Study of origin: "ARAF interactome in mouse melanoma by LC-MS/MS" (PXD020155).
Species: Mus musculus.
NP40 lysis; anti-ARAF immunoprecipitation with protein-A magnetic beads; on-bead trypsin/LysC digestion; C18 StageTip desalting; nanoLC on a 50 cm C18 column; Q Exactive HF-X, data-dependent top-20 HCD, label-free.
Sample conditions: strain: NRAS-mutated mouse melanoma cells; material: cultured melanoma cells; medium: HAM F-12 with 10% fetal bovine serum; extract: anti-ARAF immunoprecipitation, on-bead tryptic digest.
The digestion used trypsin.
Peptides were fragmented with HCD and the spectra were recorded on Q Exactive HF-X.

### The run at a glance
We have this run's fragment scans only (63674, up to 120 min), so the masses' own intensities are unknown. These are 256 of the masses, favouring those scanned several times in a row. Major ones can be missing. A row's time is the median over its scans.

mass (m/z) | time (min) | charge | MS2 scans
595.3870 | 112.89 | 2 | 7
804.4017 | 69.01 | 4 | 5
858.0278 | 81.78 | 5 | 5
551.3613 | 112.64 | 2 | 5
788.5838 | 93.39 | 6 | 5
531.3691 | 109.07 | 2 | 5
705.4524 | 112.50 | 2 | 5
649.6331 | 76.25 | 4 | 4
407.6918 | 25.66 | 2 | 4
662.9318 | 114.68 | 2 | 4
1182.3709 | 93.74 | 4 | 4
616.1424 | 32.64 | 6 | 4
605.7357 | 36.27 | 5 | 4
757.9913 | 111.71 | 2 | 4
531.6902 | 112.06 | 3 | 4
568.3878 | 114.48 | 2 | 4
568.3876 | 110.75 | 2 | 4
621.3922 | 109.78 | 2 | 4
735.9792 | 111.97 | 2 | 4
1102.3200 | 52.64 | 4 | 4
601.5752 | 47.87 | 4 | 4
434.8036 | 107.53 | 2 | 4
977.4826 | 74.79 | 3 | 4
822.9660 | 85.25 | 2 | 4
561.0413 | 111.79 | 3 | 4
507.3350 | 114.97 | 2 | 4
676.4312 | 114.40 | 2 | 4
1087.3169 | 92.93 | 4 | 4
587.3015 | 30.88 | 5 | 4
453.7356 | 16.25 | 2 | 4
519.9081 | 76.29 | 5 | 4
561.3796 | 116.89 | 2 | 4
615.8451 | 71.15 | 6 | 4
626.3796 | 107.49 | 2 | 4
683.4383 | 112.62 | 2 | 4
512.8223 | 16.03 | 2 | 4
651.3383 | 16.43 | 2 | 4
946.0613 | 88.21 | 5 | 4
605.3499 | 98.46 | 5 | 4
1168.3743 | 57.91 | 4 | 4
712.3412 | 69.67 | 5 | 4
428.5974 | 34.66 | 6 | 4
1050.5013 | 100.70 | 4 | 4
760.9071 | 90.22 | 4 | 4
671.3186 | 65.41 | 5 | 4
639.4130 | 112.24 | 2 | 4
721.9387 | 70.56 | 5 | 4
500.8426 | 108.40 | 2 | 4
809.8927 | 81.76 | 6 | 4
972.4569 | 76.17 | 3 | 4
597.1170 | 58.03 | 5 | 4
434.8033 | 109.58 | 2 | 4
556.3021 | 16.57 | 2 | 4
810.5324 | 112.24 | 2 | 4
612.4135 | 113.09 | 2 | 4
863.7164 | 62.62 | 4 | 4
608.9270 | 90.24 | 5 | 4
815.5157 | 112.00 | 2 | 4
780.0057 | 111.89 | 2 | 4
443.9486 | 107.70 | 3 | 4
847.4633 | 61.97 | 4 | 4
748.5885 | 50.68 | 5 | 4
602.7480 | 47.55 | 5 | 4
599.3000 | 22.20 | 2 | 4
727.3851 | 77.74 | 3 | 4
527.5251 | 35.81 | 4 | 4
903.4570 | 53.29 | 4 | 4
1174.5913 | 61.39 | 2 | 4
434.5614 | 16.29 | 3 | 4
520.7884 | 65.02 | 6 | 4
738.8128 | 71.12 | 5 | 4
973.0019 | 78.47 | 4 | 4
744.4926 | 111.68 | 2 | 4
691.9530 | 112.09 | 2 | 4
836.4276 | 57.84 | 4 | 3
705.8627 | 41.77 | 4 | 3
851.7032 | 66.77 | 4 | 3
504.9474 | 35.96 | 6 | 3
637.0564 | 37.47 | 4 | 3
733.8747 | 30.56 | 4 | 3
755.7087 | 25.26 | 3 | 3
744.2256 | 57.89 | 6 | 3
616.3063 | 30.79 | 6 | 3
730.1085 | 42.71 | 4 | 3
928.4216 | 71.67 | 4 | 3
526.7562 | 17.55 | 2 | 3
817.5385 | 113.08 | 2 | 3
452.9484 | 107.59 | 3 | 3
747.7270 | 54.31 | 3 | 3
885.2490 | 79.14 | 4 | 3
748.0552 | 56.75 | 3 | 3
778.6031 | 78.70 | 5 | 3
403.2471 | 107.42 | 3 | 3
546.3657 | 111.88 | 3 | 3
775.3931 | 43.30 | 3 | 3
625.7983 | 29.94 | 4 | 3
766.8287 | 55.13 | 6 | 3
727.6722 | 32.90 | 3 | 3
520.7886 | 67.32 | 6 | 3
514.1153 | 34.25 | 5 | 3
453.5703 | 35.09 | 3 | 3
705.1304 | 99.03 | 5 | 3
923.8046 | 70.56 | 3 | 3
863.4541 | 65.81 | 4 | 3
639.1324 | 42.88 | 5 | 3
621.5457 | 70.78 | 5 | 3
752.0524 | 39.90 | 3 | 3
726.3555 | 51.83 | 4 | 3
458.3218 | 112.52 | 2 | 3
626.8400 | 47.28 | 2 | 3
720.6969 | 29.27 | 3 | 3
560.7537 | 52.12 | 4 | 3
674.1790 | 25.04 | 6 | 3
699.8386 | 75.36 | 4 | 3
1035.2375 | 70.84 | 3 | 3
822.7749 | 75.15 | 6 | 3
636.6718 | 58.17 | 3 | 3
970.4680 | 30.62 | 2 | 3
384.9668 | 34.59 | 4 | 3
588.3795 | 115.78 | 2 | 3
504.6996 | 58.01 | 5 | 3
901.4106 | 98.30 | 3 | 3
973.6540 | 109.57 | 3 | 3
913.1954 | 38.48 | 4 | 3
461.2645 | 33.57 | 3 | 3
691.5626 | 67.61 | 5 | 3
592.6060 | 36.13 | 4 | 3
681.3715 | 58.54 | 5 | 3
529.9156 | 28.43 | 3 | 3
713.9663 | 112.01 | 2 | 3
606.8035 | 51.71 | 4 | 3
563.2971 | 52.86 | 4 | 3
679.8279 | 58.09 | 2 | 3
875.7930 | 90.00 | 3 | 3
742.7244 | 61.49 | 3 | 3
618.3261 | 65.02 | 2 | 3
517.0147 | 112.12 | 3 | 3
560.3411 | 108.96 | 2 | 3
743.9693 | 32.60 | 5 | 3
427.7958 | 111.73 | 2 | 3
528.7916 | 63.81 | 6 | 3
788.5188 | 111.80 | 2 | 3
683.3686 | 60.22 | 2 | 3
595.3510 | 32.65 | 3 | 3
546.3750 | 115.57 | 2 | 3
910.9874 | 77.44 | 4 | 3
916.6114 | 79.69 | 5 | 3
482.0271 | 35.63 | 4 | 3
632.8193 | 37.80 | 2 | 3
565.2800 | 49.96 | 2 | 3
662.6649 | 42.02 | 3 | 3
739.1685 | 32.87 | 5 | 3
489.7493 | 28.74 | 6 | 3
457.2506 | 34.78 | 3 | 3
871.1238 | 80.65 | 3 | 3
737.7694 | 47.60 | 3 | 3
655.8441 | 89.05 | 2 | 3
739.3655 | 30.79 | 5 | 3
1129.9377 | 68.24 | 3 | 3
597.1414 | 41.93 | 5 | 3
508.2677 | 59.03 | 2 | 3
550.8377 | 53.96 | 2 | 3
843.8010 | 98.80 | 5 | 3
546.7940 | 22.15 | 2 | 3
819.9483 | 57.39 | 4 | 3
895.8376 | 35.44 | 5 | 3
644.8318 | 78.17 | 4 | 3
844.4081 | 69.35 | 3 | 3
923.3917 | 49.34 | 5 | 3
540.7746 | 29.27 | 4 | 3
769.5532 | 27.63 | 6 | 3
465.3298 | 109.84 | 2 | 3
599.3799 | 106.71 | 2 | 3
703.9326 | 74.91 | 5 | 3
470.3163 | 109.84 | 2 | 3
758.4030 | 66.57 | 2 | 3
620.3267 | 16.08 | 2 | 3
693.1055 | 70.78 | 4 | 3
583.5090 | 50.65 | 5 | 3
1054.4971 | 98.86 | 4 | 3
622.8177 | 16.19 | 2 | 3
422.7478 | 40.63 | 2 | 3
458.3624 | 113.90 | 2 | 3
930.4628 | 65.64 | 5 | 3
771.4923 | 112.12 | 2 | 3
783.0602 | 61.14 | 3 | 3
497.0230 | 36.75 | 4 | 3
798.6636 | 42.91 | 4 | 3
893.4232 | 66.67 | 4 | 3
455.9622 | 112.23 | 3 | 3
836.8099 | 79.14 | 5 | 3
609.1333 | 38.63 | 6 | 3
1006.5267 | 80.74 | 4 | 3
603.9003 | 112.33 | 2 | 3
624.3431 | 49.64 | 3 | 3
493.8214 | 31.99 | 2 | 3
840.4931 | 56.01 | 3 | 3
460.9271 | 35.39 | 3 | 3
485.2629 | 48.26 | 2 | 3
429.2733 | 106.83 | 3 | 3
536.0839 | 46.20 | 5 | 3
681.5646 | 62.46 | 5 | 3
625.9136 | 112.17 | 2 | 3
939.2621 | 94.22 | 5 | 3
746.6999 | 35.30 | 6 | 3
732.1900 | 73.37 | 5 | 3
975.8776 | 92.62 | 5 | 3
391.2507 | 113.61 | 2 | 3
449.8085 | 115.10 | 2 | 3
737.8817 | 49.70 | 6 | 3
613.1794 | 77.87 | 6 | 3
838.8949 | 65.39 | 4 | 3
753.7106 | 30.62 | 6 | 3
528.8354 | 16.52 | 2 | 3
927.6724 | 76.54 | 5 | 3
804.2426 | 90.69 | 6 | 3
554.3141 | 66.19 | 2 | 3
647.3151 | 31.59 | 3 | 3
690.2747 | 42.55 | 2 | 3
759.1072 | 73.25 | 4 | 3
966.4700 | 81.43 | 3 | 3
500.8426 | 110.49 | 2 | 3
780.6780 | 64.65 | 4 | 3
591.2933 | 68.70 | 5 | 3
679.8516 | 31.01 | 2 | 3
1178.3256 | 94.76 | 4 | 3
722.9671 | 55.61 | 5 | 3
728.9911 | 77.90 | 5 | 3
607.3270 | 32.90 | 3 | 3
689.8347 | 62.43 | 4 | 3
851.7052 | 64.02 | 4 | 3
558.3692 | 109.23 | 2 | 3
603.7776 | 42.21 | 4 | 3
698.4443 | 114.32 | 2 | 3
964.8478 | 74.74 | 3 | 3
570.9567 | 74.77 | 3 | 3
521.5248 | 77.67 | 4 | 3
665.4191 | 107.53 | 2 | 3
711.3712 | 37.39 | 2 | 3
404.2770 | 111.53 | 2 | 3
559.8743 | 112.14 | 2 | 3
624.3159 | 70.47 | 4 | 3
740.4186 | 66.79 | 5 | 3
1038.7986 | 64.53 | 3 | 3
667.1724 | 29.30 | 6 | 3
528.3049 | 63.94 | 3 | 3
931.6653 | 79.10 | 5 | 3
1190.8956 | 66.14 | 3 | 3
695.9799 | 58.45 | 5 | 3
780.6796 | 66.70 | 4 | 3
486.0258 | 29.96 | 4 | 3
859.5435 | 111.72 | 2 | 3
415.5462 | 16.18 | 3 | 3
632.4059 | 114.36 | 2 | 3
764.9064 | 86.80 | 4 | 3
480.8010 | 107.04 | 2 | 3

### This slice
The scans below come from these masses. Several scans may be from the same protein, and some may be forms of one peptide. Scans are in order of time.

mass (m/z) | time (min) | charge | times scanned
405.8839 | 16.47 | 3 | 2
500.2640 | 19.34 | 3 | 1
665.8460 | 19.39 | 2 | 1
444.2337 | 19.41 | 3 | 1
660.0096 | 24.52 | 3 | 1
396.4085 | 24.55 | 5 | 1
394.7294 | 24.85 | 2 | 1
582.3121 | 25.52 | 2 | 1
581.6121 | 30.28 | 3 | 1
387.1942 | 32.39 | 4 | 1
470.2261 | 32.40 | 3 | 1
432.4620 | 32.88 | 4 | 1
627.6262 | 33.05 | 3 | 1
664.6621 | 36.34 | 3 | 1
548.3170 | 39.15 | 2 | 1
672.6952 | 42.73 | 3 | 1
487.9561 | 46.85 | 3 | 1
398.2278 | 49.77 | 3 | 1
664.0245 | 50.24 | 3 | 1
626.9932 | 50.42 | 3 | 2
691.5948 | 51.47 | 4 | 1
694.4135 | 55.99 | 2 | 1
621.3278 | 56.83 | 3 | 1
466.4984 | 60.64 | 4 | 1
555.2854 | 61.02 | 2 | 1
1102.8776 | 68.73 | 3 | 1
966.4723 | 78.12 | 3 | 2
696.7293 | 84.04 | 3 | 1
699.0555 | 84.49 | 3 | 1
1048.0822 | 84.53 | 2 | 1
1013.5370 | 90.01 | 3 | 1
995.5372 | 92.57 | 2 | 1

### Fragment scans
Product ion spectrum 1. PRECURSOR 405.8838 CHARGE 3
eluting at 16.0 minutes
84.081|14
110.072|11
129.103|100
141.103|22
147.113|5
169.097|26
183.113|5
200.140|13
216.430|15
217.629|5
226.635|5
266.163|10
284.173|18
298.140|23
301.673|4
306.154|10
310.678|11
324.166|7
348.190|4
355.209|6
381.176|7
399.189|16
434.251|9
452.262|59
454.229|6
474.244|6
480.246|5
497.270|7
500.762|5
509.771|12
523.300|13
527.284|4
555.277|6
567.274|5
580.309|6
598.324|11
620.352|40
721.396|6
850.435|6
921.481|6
Explained peaks: none
Possible sequences: unidentified
A peptide near this m/z would explain some peaks: AKPAETPAPAHK [z=3] - y1 147.113, b2 200.140, y2 284.173, y3 355.209, y4 452.262, b5 497.270, y5 523.300, y6 620.352, y7 721.396, y9 921.481

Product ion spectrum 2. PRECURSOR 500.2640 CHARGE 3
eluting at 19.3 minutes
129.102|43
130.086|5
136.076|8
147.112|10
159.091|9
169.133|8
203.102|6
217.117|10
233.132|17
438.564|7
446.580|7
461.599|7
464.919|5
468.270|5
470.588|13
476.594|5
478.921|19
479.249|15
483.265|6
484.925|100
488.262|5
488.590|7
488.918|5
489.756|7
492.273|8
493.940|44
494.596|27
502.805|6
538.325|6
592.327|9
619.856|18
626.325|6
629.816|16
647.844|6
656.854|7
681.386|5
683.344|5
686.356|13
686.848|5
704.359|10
Explained peaks:
492.273: y8^2+
592.327: y10^2+ +SL
656.854: y11^2+ +E
483.265: y8-H2O^2+
647.844: y11-H2O^2+
494.596: precursor-NH3^3+
159.091: W immonium
Possible sequences:
  WESLHTGKEKQR (prob. 90%)
Source protein: Thyroid hormone receptor-associated protein 3 (Thrap3, Q569Z6)

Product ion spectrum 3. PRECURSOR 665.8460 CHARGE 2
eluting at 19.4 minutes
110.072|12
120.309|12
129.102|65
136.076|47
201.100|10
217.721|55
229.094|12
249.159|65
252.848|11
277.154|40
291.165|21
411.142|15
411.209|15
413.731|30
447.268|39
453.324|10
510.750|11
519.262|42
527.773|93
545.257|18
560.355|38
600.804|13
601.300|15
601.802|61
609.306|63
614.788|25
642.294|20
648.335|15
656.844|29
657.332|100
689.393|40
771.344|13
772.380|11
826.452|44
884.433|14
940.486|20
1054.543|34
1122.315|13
Explained peaks:
291.165: y3 +SGK
447.268: y4 +R
560.355: y5 +I
689.393: y6 +E
826.452: y7 +H
413.731: y7^2+
940.486: y8 +N
1054.543: y9 +N
527.773: y9^2+
609.306: y10^2+ +Y
277.154: b2 +LY
642.294: b5 +NNH
771.344: b6 +E
884.433: b7 +I
129.102: y1-H2O
519.262: y9-NH3^2+
249.159: a2
656.844: precursor-H2O^2+
657.332: precursor-NH3^2+
201.100: int(NN-CO)
229.094: int(NN)
110.072: H immonium
136.076: Y immonium
Possible sequences:
  LYNNHEIRSGK (prob. 99%)
Source protein: Heterogeneous nuclear ribonucleoprotein Q (Syncrip, Q7TMK9)

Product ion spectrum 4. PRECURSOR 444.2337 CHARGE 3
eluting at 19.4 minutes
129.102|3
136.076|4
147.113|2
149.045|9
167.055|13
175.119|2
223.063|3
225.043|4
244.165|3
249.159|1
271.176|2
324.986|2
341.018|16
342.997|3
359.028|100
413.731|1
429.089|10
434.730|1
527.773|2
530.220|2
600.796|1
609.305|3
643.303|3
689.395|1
Same neutral mass as scan 3, in a different charge state and at about the same time. The peaks in common include scan 3's y6, y7^2+, y9^2+ and y10^2+.
Explained peaks:
147.113: y1 +K
689.395: y6
413.731: y7^2+ +H
527.773: y9^2+ +NN
609.305: y10^2+ +Y
129.102: y1-H2O
600.796: y10-NH3^2+
249.159: a2
136.076: Y immonium
Possible sequences:
  LYNNHEIRSGK (prob. 90%)
Source protein: Heterogeneous nuclear ribonucleoprotein Q (Syncrip, Q7TMK9)

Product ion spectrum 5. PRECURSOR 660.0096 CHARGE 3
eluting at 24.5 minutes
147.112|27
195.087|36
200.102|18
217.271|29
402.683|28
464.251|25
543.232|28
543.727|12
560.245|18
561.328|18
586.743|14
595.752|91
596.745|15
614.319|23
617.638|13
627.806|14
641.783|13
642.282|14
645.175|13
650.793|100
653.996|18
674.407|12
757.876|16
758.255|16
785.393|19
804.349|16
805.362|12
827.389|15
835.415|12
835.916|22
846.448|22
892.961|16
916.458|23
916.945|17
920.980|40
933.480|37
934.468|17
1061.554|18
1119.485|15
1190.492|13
Explained peaks:
147.112: y1 +K
464.251: y4 +PGY
846.448: y7 +PRE
933.480: y8 +S
1061.554: y9 +K
785.393: y13^2+
835.916: y14^2+ +T
920.980: y16^2+ +GL
614.319: y16^3+
195.087: b2 +HG
804.349: b7
402.683: b7^2+
757.876: b13^2+
916.458: b16^2+ +PGY
653.996: precursor-H2O^3+
Possible sequences:
  HGLTHEELKSPREPGYK (prob. 99%)
Source protein: Thyroid hormone receptor-associated protein 3 (Thrap3, Q569Z6)

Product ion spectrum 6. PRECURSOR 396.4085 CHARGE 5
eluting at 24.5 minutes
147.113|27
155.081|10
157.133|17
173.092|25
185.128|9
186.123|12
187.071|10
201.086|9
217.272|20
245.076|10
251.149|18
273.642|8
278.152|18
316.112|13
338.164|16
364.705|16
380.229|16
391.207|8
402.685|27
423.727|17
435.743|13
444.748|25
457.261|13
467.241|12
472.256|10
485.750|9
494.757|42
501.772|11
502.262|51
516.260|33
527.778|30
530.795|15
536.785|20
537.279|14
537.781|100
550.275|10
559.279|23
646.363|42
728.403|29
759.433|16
Explained peaks:
147.113: y1 +K
423.727: y7^2+
467.241: y8^2+ +S
273.642: b5^2+
338.164: b6^2+ +E
402.685: b7^2+ +E
391.207: b4-H2O
Possible sequences:
  HGLTHEELKSPREPGYK (prob. 90%)
Source protein: Thyroid hormone receptor-associated protein 3 (Thrap3, Q569Z6)

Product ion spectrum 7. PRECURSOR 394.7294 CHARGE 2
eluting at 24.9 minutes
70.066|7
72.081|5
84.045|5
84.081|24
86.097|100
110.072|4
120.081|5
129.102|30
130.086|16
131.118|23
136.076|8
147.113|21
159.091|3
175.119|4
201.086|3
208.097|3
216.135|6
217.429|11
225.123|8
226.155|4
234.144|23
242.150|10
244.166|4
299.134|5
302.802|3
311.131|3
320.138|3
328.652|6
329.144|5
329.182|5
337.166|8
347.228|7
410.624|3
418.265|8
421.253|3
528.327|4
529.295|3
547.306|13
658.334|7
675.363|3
Explained peaks:
147.113: y1 +K
234.144: y2 +S
347.228: y3 +L
418.265: y4 +A
547.306: y5 +E
675.363: y6 +Q
242.150: b2 +LQ
129.102: y1-H2O
130.086: y1-NH3
216.135: y2-H2O
529.295: y5-H2O
658.334: y6-NH3
329.182: y6-H2O^2+
225.123: b2-NH3
201.086: int(EA)
329.144: int(QEA)
84.045: E-H2O immonium
84.081: K-NH3 immonium
86.097: L/I immonium
Possible sequences:
  LQEALSK (prob. 99%)
Source protein: SECIS binding protein 2-like (Secisbp2l, A2AQE2)

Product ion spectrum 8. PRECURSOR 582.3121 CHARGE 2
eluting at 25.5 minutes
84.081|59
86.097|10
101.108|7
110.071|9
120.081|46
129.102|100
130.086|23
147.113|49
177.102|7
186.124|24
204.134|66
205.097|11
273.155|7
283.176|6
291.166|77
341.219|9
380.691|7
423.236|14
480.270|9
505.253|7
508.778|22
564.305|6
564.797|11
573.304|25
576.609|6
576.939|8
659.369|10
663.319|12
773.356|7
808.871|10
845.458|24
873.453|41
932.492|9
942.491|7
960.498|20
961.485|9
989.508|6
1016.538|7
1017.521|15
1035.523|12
Explained peaks:
147.113: y1 +K
204.134: y2 +G
291.166: y3 +S
659.369: y7
480.270: y10^2+ +GSR
1016.538: y11 +G
508.778: y11^2+
205.097: b2 +FG
505.253: b5 +GSR
663.319: b7 +TG
380.691: b8^2+ +P
873.453: b9 +L
960.498: b10 +S
1017.521: b11 +G
129.102: y1-H2O
130.086: y1-NH3
186.124: y2-H2O
273.155: y3-H2O
942.491: b10-H2O
177.102: a2
845.458: a9
932.492: a10
573.304: precursor-H2O^2+
84.081: K-NH3 immonium
86.097: L/I immonium
101.108: K immonium
120.081: F immonium
Possible sequences:
  FGGSRTGPLSGK (prob. 99%)
Source protein: Probable ATP-dependent RNA helicase DDX5 (Ddx5, Q61656)

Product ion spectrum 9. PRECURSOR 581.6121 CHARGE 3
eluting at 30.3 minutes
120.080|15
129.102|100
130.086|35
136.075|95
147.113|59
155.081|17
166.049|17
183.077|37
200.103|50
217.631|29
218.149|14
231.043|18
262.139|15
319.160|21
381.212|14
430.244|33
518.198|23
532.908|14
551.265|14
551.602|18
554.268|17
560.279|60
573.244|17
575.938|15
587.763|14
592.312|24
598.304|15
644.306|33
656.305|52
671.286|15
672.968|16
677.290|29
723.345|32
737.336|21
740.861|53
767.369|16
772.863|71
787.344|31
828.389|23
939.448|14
Explained peaks:
147.113: y1 +K
262.139: y2 +D
319.160: y3 +G
587.763: b10^2+
644.306: b11^2+ +I
129.102: y1-H2O
130.086: y1-NH3
560.279: precursor-CH4SO^3+
575.938: precursor-NH3^3+
Possible sequences:
  M(+15.99)RRDGWPAMGIHGDK (prob. 65%)
  MRRDGWPAM(+15.99)GIHGDK (prob. 25%)
The fragments leave the site open.
Source protein: Probable ATP-dependent RNA helicase DDX5 (Ddx5, Q61656)

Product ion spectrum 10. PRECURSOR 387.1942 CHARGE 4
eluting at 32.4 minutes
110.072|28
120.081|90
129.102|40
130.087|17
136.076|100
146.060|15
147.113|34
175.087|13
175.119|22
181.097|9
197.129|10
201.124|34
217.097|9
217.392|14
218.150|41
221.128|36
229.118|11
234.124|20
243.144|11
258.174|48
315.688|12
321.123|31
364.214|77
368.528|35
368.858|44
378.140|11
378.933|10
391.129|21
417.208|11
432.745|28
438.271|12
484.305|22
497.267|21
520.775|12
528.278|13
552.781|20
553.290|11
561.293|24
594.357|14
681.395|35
Explained peaks:
175.119: y1 +R
258.174: y4^2+ +LAR
315.688: y5^2+ +D
364.214: y6^2+ +P
243.144: y6^3+
432.745: y7^2+ +H
497.267: y8^2+ +E
561.293: y9^2+ +Q
552.781: y9-NH3^2+
234.124: a2
201.124: int(DL-CO)
229.118: int(DL)
110.072: H immonium
120.081: F immonium
136.076: Y immonium
Possible sequences:
  NFYQEHPDLARR (prob. 99%)
Source protein: Probable ATP-dependent RNA helicase DDX5 (Ddx5, Q61656)

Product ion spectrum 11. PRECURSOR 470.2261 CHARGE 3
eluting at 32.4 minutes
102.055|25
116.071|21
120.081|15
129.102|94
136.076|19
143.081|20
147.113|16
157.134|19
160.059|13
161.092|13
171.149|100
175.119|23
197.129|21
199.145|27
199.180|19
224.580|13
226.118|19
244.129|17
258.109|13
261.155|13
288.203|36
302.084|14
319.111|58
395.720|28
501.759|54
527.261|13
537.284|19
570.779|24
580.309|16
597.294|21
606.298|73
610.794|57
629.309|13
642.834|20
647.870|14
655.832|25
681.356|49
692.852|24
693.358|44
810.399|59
Explained peaks:
175.119: y1 +R
395.720: y7^2+
501.759: y9^2+ +PD
610.794: y11^2+ +SM
258.109: b3-H2O
161.092: a2
120.081: F immonium
Possible sequences:
  STSMPDSGRPAFR (prob. 90%)
Source protein: Cyclin-dependent kinase 16 (Cdk16, Q04735)

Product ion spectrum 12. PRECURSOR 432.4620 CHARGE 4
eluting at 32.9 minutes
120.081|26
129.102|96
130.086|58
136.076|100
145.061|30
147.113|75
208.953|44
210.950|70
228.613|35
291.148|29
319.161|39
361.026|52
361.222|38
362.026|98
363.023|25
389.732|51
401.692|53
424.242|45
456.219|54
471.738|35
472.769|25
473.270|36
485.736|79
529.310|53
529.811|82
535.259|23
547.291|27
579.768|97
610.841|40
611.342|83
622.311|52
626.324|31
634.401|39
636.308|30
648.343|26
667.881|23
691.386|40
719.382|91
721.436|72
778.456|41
Explained peaks:
147.113: y1 +K
319.161: y3 +GD
456.219: y4 +H
228.613: y4^2+
626.324: y6 +GI
401.692: b6^2+
485.736: b8^2+ +PA
579.768: b10^2+ +MG
636.308: b11^2+ +I
129.102: y1-H2O
130.086: y1-NH3
Possible sequences:
  MRRDGWPAMGIHGDK (prob. 99%)
Source protein: Probable ATP-dependent RNA helicase DDX5 (Ddx5, Q61656)

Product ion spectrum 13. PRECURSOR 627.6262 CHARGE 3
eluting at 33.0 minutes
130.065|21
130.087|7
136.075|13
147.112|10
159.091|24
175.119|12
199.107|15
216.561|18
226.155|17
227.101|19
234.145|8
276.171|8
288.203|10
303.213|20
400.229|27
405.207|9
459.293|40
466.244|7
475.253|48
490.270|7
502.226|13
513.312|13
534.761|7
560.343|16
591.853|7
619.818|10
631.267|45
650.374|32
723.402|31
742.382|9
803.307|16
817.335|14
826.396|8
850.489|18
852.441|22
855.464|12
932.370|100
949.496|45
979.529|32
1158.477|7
Explained peaks:
147.112: y1 +K
234.145: y2 +S
459.293: y4 +PK
560.343: y5 +T
723.402: y6 +Y
852.441: y7 +E
949.496: y8 +P
475.253: y8^2+
502.226: b4
631.267: b5 +E
932.370: b7 +WD
1158.477: b9 +PE
130.087: y1-NH3
466.244: y8-H2O^2+
199.107: int(TP)
226.155: int(PK)
227.101: int(PE)
136.075: Y immonium
159.091: W immonium
Possible sequences:
  SREEEWDPEYTPKSK (prob. 99%)
Source protein: Thyroid hormone receptor-associated protein 3 (Thrap3, Q569Z6)

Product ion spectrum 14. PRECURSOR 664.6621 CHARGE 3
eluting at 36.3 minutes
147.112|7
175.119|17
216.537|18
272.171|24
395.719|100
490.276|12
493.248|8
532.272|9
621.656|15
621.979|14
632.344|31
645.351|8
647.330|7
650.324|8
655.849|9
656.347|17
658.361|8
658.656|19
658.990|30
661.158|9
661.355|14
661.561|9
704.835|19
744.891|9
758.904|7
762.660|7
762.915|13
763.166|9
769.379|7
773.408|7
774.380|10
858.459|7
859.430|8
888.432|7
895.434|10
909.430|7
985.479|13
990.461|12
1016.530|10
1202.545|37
Explained peaks:
175.119: y1 +R
490.276: y4 +PAF
395.719: y7^2+ +SGR
704.835: y13^2+
859.430: b8
990.461: b9 +M
1202.545: b11 +PD
909.430: b17^2+
773.408: y7-NH3
888.432: y8-NH3
985.479: y9-NH3
493.248: y9-NH3^2+
774.380: y14-NH3^2+
658.656: precursor-H2O^3+
658.990: precursor-NH3^3+
Possible sequences:
  EANIRSTSMPDSGRPAFR (prob. 90%)
Source protein: Cyclin-dependent kinase 16 (Cdk16, Q04735)

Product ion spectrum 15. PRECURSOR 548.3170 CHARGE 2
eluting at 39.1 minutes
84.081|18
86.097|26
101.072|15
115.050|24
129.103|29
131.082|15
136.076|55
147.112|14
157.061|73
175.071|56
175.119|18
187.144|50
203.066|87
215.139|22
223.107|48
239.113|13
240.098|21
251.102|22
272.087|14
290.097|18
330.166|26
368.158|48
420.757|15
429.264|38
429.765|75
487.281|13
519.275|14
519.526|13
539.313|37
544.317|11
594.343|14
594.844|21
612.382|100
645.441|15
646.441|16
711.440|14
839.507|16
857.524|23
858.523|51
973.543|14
Explained peaks:
175.119: y1 +R
612.382: y6
711.440: y7 +V
839.507: y8 +Q
239.113: b2-H2O
240.098: b2-NH3
368.158: b3-NH3
101.072: a1
539.313: precursor-H2O^2+
86.097: L/I immonium
Possible sequences:
  QQQVPVAGIR (prob. 90%)
Source protein: Mediator of RNA polymerase II transcription subunit 20 (Med20, Q9R0X0)

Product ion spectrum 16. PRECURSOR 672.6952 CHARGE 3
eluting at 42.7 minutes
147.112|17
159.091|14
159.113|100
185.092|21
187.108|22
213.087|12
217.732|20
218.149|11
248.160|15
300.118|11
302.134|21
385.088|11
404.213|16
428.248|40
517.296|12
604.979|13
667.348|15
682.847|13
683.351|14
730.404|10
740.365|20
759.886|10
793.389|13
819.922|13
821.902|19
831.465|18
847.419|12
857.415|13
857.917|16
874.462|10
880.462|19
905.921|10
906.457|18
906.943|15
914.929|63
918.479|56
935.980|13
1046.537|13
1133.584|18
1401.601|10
Explained peaks:
147.112: y1 +K
248.160: y2 +T
847.419: y7
918.479: y8 +A
759.886: y14^2+
880.462: y16^2+ +LQ
935.980: y17-NH3^2+
Possible sequences:
  KQLQALSSELAQARDETK (prob. 90%)
Source protein: Radixin (Rdx, P26043)

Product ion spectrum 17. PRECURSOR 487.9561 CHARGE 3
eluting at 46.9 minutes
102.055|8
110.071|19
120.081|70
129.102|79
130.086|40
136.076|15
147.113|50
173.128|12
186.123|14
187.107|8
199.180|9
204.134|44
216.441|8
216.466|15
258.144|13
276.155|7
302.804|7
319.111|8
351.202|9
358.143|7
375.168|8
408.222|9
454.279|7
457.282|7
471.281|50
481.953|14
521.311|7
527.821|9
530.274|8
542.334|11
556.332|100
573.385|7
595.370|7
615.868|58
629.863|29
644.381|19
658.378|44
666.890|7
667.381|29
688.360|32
Explained peaks:
147.113: y1 +K
204.134: y2 +G
351.202: y3 +F
408.222: y4 +G
521.311: y5 +I
471.281: b8^2+
527.821: b9^2+ +I
556.332: b10^2+ +G
629.863: b11^2+ +F
658.378: b12^2+ +G
129.102: y1-H2O
130.086: y1-NH3
186.123: y2-H2O
187.107: y2-NH3
595.370: b5-NH3
481.953: precursor-H2O^3+
102.055: E immonium
120.081: F immonium
Possible sequences:
  LRRVSLSEIGFGK (prob. 90%)
Source protein: Cyclin-dependent kinase 16 (Cdk16, Q04735)

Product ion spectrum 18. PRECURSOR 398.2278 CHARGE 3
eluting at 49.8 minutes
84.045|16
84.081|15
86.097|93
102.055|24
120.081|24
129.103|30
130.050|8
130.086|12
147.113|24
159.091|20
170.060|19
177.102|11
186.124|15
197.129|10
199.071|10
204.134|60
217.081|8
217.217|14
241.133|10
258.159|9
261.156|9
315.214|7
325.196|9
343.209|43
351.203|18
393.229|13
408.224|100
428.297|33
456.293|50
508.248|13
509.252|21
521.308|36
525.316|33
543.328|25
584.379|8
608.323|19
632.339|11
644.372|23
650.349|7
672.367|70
Against scan 17, the neutral mass is about 269.18 Da lighter. The peaks in common include that scan's y1, y2, y3, y4 and y5. Moved by the same mass, divided by the ion's charge: that scan's b9^2+ to 393.229 (b7^2+ here).
Explained peaks:
147.113: y1 +K
204.134: y2 +G
351.203: y3 +F
408.224: y4 +G
521.308: y5 +I
261.156: y5^2+
650.349: y6 +E
343.209: b3 +RVS
456.293: b4 +L
543.328: b5 +S
672.367: b6 +E
393.229: b7^2+ +I
129.103: y1-H2O
130.086: y1-NH3
186.124: y2-H2O
632.339: y6-H2O
120.081: b2-NH3^2+
325.196: b3-H2O
525.316: b5-H2O
315.214: a3
428.297: a4
644.372: a6
199.071: int(SE-H2O)
217.081: int(SE)
84.045: E-H2O immonium
84.081: K-NH3 immonium
86.097: L/I immonium
102.055: E immonium
Possible sequences:
  RVSLSEIGFGK (prob. 99%)
Source protein: Cyclin-dependent kinase 16 (Cdk16, Q04735)

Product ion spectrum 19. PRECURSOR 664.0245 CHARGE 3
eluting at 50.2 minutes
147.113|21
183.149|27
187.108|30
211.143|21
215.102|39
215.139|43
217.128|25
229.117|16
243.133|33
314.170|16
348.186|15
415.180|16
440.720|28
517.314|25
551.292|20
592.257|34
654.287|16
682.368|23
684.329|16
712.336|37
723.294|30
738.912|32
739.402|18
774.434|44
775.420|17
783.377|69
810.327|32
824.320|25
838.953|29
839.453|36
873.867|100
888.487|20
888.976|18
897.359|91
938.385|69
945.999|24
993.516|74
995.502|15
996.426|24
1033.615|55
Explained peaks:
147.113: y1 +K
1033.615: y9
517.314: y9^2+
682.368: y12^2+ +ENS
738.912: y13^2+ +L
774.434: y14^2+ +A
838.953: y15^2+ +E
888.487: y16^2+ +V
945.999: y17^2+ +D
215.102: b2 +VD
314.170: b3 +V
187.108: a2
415.180: int(DVEA)
839.453: y15^2+ isotope
Possible sequences:
  VDVEALENSPGATYIRKK (prob. 90%)
Source protein: Signal recognition particle subunit SRP72 (Srp72, F8VQC1)
Probably co-isolated: FAQEHVAPLVSSMDENSK [z=3] - y3 348.186, y5 592.257, b6 712.336, y6 723.294, b7 783.377, y7 810.327, y8 897.359, b9 993.516, y9 996.426

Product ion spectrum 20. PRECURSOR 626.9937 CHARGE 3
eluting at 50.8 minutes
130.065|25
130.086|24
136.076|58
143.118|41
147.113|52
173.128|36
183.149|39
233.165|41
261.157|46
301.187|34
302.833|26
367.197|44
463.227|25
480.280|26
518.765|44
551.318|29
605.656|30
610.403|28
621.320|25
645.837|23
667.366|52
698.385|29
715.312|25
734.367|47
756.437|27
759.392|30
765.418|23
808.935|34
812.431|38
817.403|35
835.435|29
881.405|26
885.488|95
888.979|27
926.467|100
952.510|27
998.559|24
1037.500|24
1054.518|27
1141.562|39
Explained peaks:
147.113: y1 +K
261.157: y2 +N
734.367: y6
881.405: y7 +M(+15.99)
756.437: b6
885.488: b7 +E
998.559: b8 +I
130.086: y1-NH3
817.403: y7-CH4SO
605.656: precursor-CH4SO^3+
621.320: precursor-NH3^3+
Possible sequences:
  LIRLMEEIM(+15.99)SEKENK (prob. 90%)
Source protein: Probable ATP-dependent RNA helicase DDX5 (Ddx5, Q61656)
Probably co-isolated: LSQNNFALGYK [z=2] - y3 367.197, y4 480.280, y5 551.318, y6 698.385, y7 812.431, y8 926.467, y10 1141.562

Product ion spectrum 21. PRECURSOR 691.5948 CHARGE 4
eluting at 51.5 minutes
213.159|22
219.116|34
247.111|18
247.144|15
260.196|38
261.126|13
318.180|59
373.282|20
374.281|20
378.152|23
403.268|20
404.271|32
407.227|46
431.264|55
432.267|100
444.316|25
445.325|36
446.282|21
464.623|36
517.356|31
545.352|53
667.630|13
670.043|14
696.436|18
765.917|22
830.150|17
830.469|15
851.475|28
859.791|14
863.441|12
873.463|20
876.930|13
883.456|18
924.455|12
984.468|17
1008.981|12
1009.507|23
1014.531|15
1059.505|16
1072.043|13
Explained peaks:
407.227: y3 +PYK
765.917: y14^2+
873.463: y16^2+ +NT
1014.531: y19^2+ +GPQ
1072.043: y20^2+ +D
247.111: b2 +M(+15.99)V
378.152: b3 +M
219.116: a2
Possible sequences:
  M(+15.99)VMIQ(+0.98)DGPQNTGADKPLRITGDPYK at M+1 (prob. 55%)
  M(+15.99)VMIQDGPQNTGADKPLRITGDPYK at M+2 (prob. 25%)
  MVM(+15.99)IQDGPQNTGADKPLRITGDPYK at M+2 (prob. 5%)
Source protein: Far upstream element-binding protein 1 (Fubp1, Q91WJ8)

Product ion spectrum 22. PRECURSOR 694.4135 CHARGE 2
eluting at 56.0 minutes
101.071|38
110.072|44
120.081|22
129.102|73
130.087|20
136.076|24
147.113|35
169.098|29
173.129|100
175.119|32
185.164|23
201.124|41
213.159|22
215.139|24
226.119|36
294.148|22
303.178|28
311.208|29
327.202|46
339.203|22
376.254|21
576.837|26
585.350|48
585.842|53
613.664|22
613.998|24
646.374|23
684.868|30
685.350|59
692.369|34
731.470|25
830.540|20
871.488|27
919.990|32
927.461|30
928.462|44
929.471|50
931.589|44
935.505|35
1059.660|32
Explained peaks:
147.113: y1 +K
376.254: y3 +TK
731.470: y6 +ELL
830.540: y7 +V
931.589: y8 +T
1059.660: y9 +Q
201.124: b2 +SL
129.102: y1-H2O
130.087: y1-NH3
585.350: y10-H2O^2+
585.842: y10-NH3^2+
173.129: a2
101.071: Q immonium
Possible sequences:
  SLQQTVELLTKK (prob. 99%)
Source protein: Mediator of RNA polymerase II transcription subunit 20 (Med20, Q9R0X0)

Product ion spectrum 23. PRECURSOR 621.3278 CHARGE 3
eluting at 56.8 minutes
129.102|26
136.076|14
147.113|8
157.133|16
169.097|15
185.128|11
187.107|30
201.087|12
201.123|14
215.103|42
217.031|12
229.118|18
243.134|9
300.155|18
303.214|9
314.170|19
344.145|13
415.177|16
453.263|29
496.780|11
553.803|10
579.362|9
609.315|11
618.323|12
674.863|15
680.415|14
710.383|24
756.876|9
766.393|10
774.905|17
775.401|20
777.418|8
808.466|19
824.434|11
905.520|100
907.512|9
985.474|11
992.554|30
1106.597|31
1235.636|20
Against scan 19, this peptide measures about 128.09 Da lighter. The peaks in common include scan 19's b2, b3 and y1. Shifted by that mass, divided by the ion's charge: scan 19's y9 to 905.520 (y8 here), y9^2+ to 453.263 (y8^2+ here), y12^2+ to 618.323 (y11^2+ here), y13^2+ to 674.863 (y12^2+ here), y14^2+ to 710.383 (y13^2+ here).
Explained peaks:
147.113: y1 +K
303.214: y2 +R
579.362: y4 +YI
680.415: y5 +T
808.466: y7 +GA
905.520: y8 +P
453.263: y8^2+
992.554: y9 +S
496.780: y9^2+
1106.597: y10 +N
553.803: y10^2+
1235.636: y11 +E
618.323: y11^2+
674.863: y12^2+ +L
710.383: y13^2+ +A
774.905: y14^2+ +E
824.434: y15^2+ +V
215.103: b2 +VD
314.170: b3 +V
129.102: y1-H2O
766.393: y14-NH3^2+
187.107: a2
157.133: int(AL-CO)
185.128: int(AL)
201.087: int(EA)
201.123: int(VE-CO)
229.118: int(VE)
243.134: int(LE)
300.155: int(VEA)
344.145: int(DVE)
136.076: Y immonium
775.401: y14^2+ isotope
Possible sequences:
  VDVEALENSPGATYIRK (prob. 99%)
Source protein: Signal recognition particle subunit SRP72 (Srp72, F8VQC1)

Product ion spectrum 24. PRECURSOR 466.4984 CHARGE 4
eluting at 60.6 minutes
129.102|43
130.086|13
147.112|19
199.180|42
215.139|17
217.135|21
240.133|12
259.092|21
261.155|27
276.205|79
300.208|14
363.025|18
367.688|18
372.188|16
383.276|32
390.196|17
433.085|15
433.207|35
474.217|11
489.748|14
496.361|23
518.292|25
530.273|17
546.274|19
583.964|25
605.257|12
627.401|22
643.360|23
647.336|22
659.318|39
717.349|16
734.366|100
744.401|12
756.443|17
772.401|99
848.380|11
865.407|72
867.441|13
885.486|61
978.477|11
Against scan 20, the neutral mass is about 15.99 Da lighter. The peaks in common include scan 20's b6, b7, y1, y2 and y6. Shifted by that mass: that scan's y7 to 865.407.
Explained peaks:
147.112: y1 +K
261.155: y2 +N
390.196: y3 +E
518.292: y4 +K
647.336: y5 +E
734.366: y6 +S
367.688: y6^2+
865.407: y7 +M
433.207: y7^2+
489.748: y8^2+ +I
546.274: y13^3+
583.964: y14^3+ +I
383.276: b3 +LIR
496.361: b4 +L
627.401: b5 +M
756.443: b6 +E
885.486: b7 +E
129.102: y1-H2O
130.086: y1-NH3
372.188: y3-H2O
848.380: y7-NH3
199.180: a2
259.092: int(EE)
474.217: int(SEKE)
530.273: int(RLME)
Possible sequences:
  LIRLMEEIMSEKENK (prob. 99%)
Source protein: Probable ATP-dependent RNA helicase DDX5 (Ddx5, Q61656)

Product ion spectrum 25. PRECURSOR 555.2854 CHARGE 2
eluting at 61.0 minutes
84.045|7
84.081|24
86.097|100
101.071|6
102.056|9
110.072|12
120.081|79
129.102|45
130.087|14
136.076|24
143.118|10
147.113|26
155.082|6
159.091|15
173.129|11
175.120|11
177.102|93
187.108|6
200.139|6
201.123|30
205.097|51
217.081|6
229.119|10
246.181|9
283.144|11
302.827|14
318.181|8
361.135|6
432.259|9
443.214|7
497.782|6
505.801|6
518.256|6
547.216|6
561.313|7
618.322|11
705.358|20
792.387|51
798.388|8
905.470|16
Explained peaks:
147.113: y1 +K
246.181: y2 +V
432.259: y3 +W
618.322: y5 +GE
705.358: y6 +S
792.387: y7 +S
905.470: y8 +L
205.097: b2 +GF
318.181: b3 +L
129.102: y1-H2O
130.087: y1-NH3
518.256: y9-NH3^2+
177.102: a2
173.129: int(LS-CO)
201.123: int(LS)
361.135: int(SSGE)
84.045: E-H2O immonium
84.081: K-NH3 immonium
86.097: L/I immonium
102.056: E immonium
120.081: F immonium
159.091: W immonium
Possible sequences:
  GFLSSGEWVK (prob. 99%)
Source protein: Malonyl-CoA decarboxylase, mitochondrial (Mlycd, Q99J39)

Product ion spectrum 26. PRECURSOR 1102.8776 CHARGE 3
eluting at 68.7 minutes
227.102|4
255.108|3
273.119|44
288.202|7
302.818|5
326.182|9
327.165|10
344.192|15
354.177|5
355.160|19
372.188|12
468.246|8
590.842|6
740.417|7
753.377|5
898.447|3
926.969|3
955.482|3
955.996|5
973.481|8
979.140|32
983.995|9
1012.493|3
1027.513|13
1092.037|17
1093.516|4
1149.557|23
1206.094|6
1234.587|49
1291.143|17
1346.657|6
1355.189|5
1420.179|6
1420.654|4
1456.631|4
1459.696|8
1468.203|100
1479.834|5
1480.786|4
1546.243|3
Explained peaks:
288.202: y2 +LR
590.842: y11^2+
1479.834: y14 +LGE
740.417: y14^2+
926.969: y19^2+
955.482: y20^2+ +G
983.995: y21^2+ +G
1027.513: y22^2+ +S
1092.037: y23^2+ +E
1149.557: y24^2+ +D
1206.094: y25^2+ +L
1234.587: y26^2+ +G
1291.143: y27^2+ +I
1355.189: y28^2+ +Q
1468.203: y30^2+ +PE
1546.243: y32^2+ +GV
273.119: b3 +TNG
372.188: b4 +V
1346.657: y28-NH3^2+
1459.696: y30-NH3^2+
255.108: b3-H2O
354.177: b4-H2O
355.160: b4-NH3
344.192: a4
227.102: int(PE)
468.246: int(PEQI)
Possible sequences:
  TNGVPEQIGLDESGGGGGSDLGEAPTRIAPGELR (prob. 90%)
Source protein: Cyclin-dependent kinase 16 (Cdk16, Q04735)

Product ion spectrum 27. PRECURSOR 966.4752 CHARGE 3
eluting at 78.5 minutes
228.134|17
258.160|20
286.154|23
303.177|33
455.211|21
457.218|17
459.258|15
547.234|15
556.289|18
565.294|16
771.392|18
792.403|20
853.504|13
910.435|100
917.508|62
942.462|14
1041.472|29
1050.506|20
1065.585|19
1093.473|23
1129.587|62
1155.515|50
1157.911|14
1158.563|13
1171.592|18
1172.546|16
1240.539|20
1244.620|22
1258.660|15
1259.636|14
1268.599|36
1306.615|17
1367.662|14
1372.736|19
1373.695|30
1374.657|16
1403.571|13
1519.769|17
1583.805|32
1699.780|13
Explained peaks:
917.508: y8
459.258: y8^2+
1129.587: y10 +PD
565.294: y10^2+
1244.620: y11 +D
1583.805: y14 +PIE
792.403: y14^2+
1306.615: y24^2+
286.154: b2 +VW
457.218: b4 +GN
556.289: b5 +V
942.462: b9
1065.585: y10-CH4SO
258.160: a2
455.211: int(DPIE)
Possible sequences:
  VWGNVGTVEWADPIEDPDPEVM(+15.99)AKVK (prob. 90%)
Source protein: Heterogeneous nuclear ribonucleoprotein Q (Syncrip, Q7TMK9)

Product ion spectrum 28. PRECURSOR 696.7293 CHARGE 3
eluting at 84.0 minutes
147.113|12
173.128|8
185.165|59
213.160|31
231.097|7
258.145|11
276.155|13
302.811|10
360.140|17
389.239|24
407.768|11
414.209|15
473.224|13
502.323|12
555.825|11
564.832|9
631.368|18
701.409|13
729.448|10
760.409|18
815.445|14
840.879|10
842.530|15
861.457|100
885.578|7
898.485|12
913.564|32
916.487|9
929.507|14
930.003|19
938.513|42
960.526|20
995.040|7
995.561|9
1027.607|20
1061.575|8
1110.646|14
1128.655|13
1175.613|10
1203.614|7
Explained peaks:
147.113: y1 +K
276.155: y2 +E
389.239: y3 +L
502.323: y4 +I
631.368: y5 +E
760.409: y6 +E
861.457: y7 +T
960.526: y8 +V
1061.575: y9 +T
1175.613: y10 +N
815.445: y14^2+
938.513: y16^2+ +FV
213.160: b2 +VL
729.448: b6
842.530: b7 +L
913.564: b8 +A
1027.607: b9 +N
1128.655: b10 +T
564.832: b10^2+
258.145: y2-H2O
929.507: y16-H2O^2+
930.003: y16-NH3^2+
1110.646: b10-H2O
555.825: b10-H2O^2+
185.165: a2
231.097: int(TE)
360.140: int(TEE)
473.224: int(TEEI)
Possible sequences:
  VLFVRNLANTVTEEILEK (prob. 99%)
Source protein: Heterogeneous nuclear ribonucleoprotein Q (Syncrip, Q7TMK9)

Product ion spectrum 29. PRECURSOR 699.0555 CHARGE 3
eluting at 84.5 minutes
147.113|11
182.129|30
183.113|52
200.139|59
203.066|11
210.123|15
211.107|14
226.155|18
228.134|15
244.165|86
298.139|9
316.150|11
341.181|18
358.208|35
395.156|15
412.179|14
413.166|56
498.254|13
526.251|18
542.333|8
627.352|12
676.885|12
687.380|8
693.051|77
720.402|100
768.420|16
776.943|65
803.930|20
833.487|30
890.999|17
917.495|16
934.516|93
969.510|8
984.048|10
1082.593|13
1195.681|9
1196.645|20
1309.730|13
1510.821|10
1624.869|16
Explained peaks:
147.113: y1 +K
244.165: y2 +P
358.208: y3 +N
542.333: y5 +AI
627.352: y11^2+
676.885: y12^2+ +V
720.402: y13^2+ +S
776.943: y14^2+ +I
833.487: y15^2+ +L
890.999: y16^2+ +D
934.516: y17^2+ +S
984.048: y18^2+ +V
228.134: b2 +QV
1624.869: b15
226.155: y2-H2O
341.181: y3-NH3
210.123: b2-H2O
211.107: b2-NH3
298.139: b3-NH3
412.179: b4-H2O
413.166: b4-NH3
526.251: b5-NH3
803.930: b15-H2O^2+
917.495: b17-H2O^2+
200.139: a2
693.051: precursor-H2O^3+
203.066: int(SD)
316.150: int(SDL)
Possible sequences:
  QVSDLISVLREANQAINPK (prob. 99%)
Source protein: Probable ATP-dependent RNA helicase DDX5 (Ddx5, Q61656)

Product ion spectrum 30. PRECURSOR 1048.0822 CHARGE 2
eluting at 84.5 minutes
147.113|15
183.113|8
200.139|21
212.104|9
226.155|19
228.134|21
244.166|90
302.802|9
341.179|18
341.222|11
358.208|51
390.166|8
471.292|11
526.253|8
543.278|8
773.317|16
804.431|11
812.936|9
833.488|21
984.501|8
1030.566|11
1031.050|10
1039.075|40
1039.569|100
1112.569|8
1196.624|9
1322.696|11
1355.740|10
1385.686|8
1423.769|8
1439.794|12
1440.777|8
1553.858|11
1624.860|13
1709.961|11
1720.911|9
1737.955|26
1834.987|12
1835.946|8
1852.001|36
Same neutral mass as scan 29, in a different charge state and at about the same time. Recurring here: that scan's b2, b15, y1, y2, y3 and y15^2+.
Explained peaks:
147.113: y1 +K
244.166: y2 +P
358.208: y3 +N
471.292: y4 +I
984.501: y9
1439.794: y13
833.488: y15^2+ +LI
228.134: b2 +QV
543.278: b5 +SDL
1624.860: b15
812.936: b15^2+
1737.955: b16 +I
1852.001: b17 +N
226.155: y2-H2O
341.179: y3-NH3
526.253: b5-NH3
804.431: b15-NH3^2+
1720.911: b16-NH3
200.139: a2
1709.961: a16
1039.075: precursor-H2O^2+
1039.569: precursor-NH3^2+
212.104: int(NP)
Possible sequences:
  QVSDLISVLREANQAINPK (prob. 99%)
Source protein: Probable ATP-dependent RNA helicase DDX5 (Ddx5, Q61656)

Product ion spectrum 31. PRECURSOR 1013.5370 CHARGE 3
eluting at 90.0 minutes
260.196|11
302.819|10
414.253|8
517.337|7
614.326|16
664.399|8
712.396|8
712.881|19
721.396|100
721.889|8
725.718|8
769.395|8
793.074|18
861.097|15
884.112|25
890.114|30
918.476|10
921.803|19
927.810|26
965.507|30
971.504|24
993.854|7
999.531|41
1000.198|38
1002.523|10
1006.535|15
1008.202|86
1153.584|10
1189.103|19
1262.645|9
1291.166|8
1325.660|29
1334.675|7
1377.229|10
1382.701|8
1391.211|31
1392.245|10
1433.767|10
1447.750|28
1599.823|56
Explained peaks: none
Possible sequences: unassigned

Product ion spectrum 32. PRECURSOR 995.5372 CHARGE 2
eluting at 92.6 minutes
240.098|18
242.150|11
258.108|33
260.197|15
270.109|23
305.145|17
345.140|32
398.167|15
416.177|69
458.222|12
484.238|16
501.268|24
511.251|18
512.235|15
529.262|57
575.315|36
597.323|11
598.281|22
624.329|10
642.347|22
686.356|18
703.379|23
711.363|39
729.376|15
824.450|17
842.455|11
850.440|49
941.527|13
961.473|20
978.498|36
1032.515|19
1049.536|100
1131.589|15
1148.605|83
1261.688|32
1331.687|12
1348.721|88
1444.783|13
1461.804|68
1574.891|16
Explained peaks:
260.197: y2 +KL
575.315: y5 +NNS
703.379: y6 +Q
850.440: y7 +F
978.498: y8 +Q
1049.536: y9 +A
1148.605: y10 +V
1261.688: y11 +L
1348.721: y12 +S
1461.804: y13 +L
1574.891: y14 +I
416.177: b4
529.262: b5 +I
642.347: b6 +L
729.376: b7 +S
842.455: b8 +L
941.527: b9 +V
961.473: y8-NH3
1032.515: y9-NH3
1331.687: y12-NH3
1444.783: y13-NH3
270.109: b3-H2O
398.167: b4-H2O
511.251: b5-H2O
512.235: b5-NH3
624.329: b6-H2O
711.363: b7-H2O
824.450: b8-H2O
501.268: a5
240.098: int(EQ-H2O)
242.150: int(QI)
258.108: int(EQ)
345.140: int(SEQ)
458.222: int(SEQI)
Possible sequences:
  ASEQILSLVAQFQNNSKL (prob. 99%)
Source protein: Malonyl-CoA decarboxylase, mitochondrial (Mlycd, Q99J39)

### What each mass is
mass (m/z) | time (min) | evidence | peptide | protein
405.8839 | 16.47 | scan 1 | unknown | -
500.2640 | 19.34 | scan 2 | WESLHTGKEKQR | Thrap3
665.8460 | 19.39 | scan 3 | LYNNHEIRSGK | Syncrip
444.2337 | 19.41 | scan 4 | LYNNHEIRSGK | Syncrip
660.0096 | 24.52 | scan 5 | HGLTHEELKSPREPGYK | Thrap3
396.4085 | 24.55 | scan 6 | HGLTHEELKSPREPGYK | Thrap3
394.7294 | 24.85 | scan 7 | LQEALSK | Secisbp2l
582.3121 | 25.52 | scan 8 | FGGSRTGPLSGK | Ddx5
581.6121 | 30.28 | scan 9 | M(+15.99)RRDGWPAMGIHGDK (site uncertain) | Ddx5
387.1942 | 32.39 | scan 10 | NFYQEHPDLARR | Ddx5
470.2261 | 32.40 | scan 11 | STSMPDSGRPAFR | Cdk16
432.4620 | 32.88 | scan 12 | MRRDGWPAMGIHGDK | Ddx5
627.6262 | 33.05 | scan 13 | SREEEWDPEYTPKSK | Thrap3
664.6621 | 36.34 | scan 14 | EANIRSTSMPDSGRPAFR | Cdk16
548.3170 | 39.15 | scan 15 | QQQVPVAGIR | Med20
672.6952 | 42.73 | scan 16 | KQLQALSSELAQARDETK | Rdx
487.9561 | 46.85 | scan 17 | LRRVSLSEIGFGK | Cdk16
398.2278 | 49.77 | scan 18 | RVSLSEIGFGK | Cdk16
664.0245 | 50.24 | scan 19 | VDVEALENSPGATYIRKK | Srp72
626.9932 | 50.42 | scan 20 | LIRLMEEIM(+15.99)SEKENK | Ddx5
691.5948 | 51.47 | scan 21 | M(+15.99)VMIQ(+0.98)DGPQNTGADKPLRITGDPYK at M+1 (modification uncertain) | Fubp1
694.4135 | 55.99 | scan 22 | SLQQTVELLTKK | Med20
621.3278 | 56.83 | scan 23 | VDVEALENSPGATYIRK | Srp72
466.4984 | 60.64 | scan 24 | LIRLMEEIMSEKENK | Ddx5
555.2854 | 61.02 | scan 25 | GFLSSGEWVK | Mlycd
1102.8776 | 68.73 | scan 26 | TNGVPEQIGLDESGGGGGSDLGEAPTRIAPGELR | Cdk16
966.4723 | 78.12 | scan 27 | VWGNVGTVEWADPIEDPDPEVM(+15.99)AKVK | Syncrip
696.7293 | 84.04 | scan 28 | VLFVRNLANTVTEEILEK | Syncrip
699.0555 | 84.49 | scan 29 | QVSDLISVLREANQAINPK | Ddx5
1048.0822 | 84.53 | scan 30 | QVSDLISVLREANQAINPK | Ddx5
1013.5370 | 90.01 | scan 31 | unknown | -
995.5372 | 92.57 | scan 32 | ASEQILSLVAQFQNNSKL | Mlycd

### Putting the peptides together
- Scans 2, 5, 6 and 13: 3 peptides of Thyroid hormone receptor-associated protein 3 (Thrap3, Q569Z6). These scans cover residues 469-480, 686-702 and 860-874 of its 951 residues.
- Scans 3, 4, 27 and 28: 3 peptides of Heterogeneous nuclear ribonucleoprotein Q (Syncrip, Q7TMK9). These scans cover residues 222-232 and 313-356 of its 623 residues.
- Scans 8, 9, 10, 12, 20, 24, 29 and 30: 5 peptides of Probable ATP-dependent RNA helicase DDX5 (Ddx5, Q61656). These scans cover residues 21-32, 57-68, 329-343, 361-375 and 452-470 of its 614 residues.
- Scans 11, 14, 17, 18 and 26: 5 peptides of Cyclin-dependent kinase 16 (Cdk16, Q04735). These scans cover residues 24-57, 149-161 and 473-490 of its 496 residues.
- Scans 15 and 22: 2 peptides of Mediator of RNA polymerase II transcription subunit 20 (Med20, Q9R0X0). These scans cover residues 16-27 and 203-212 of its 212 residues.
- Scans 19 and 23: 2 peptides of Signal recognition particle subunit SRP72 (Srp72, F8VQC1). These scans cover residues 516-533 of its 671 residues.
- Scans 25 and 32: 2 peptides of Malonyl-CoA decarboxylase, mitochondrial (Mlycd, Q99J39). These scans cover residues 376-385 and 475-492 of its 492 residues.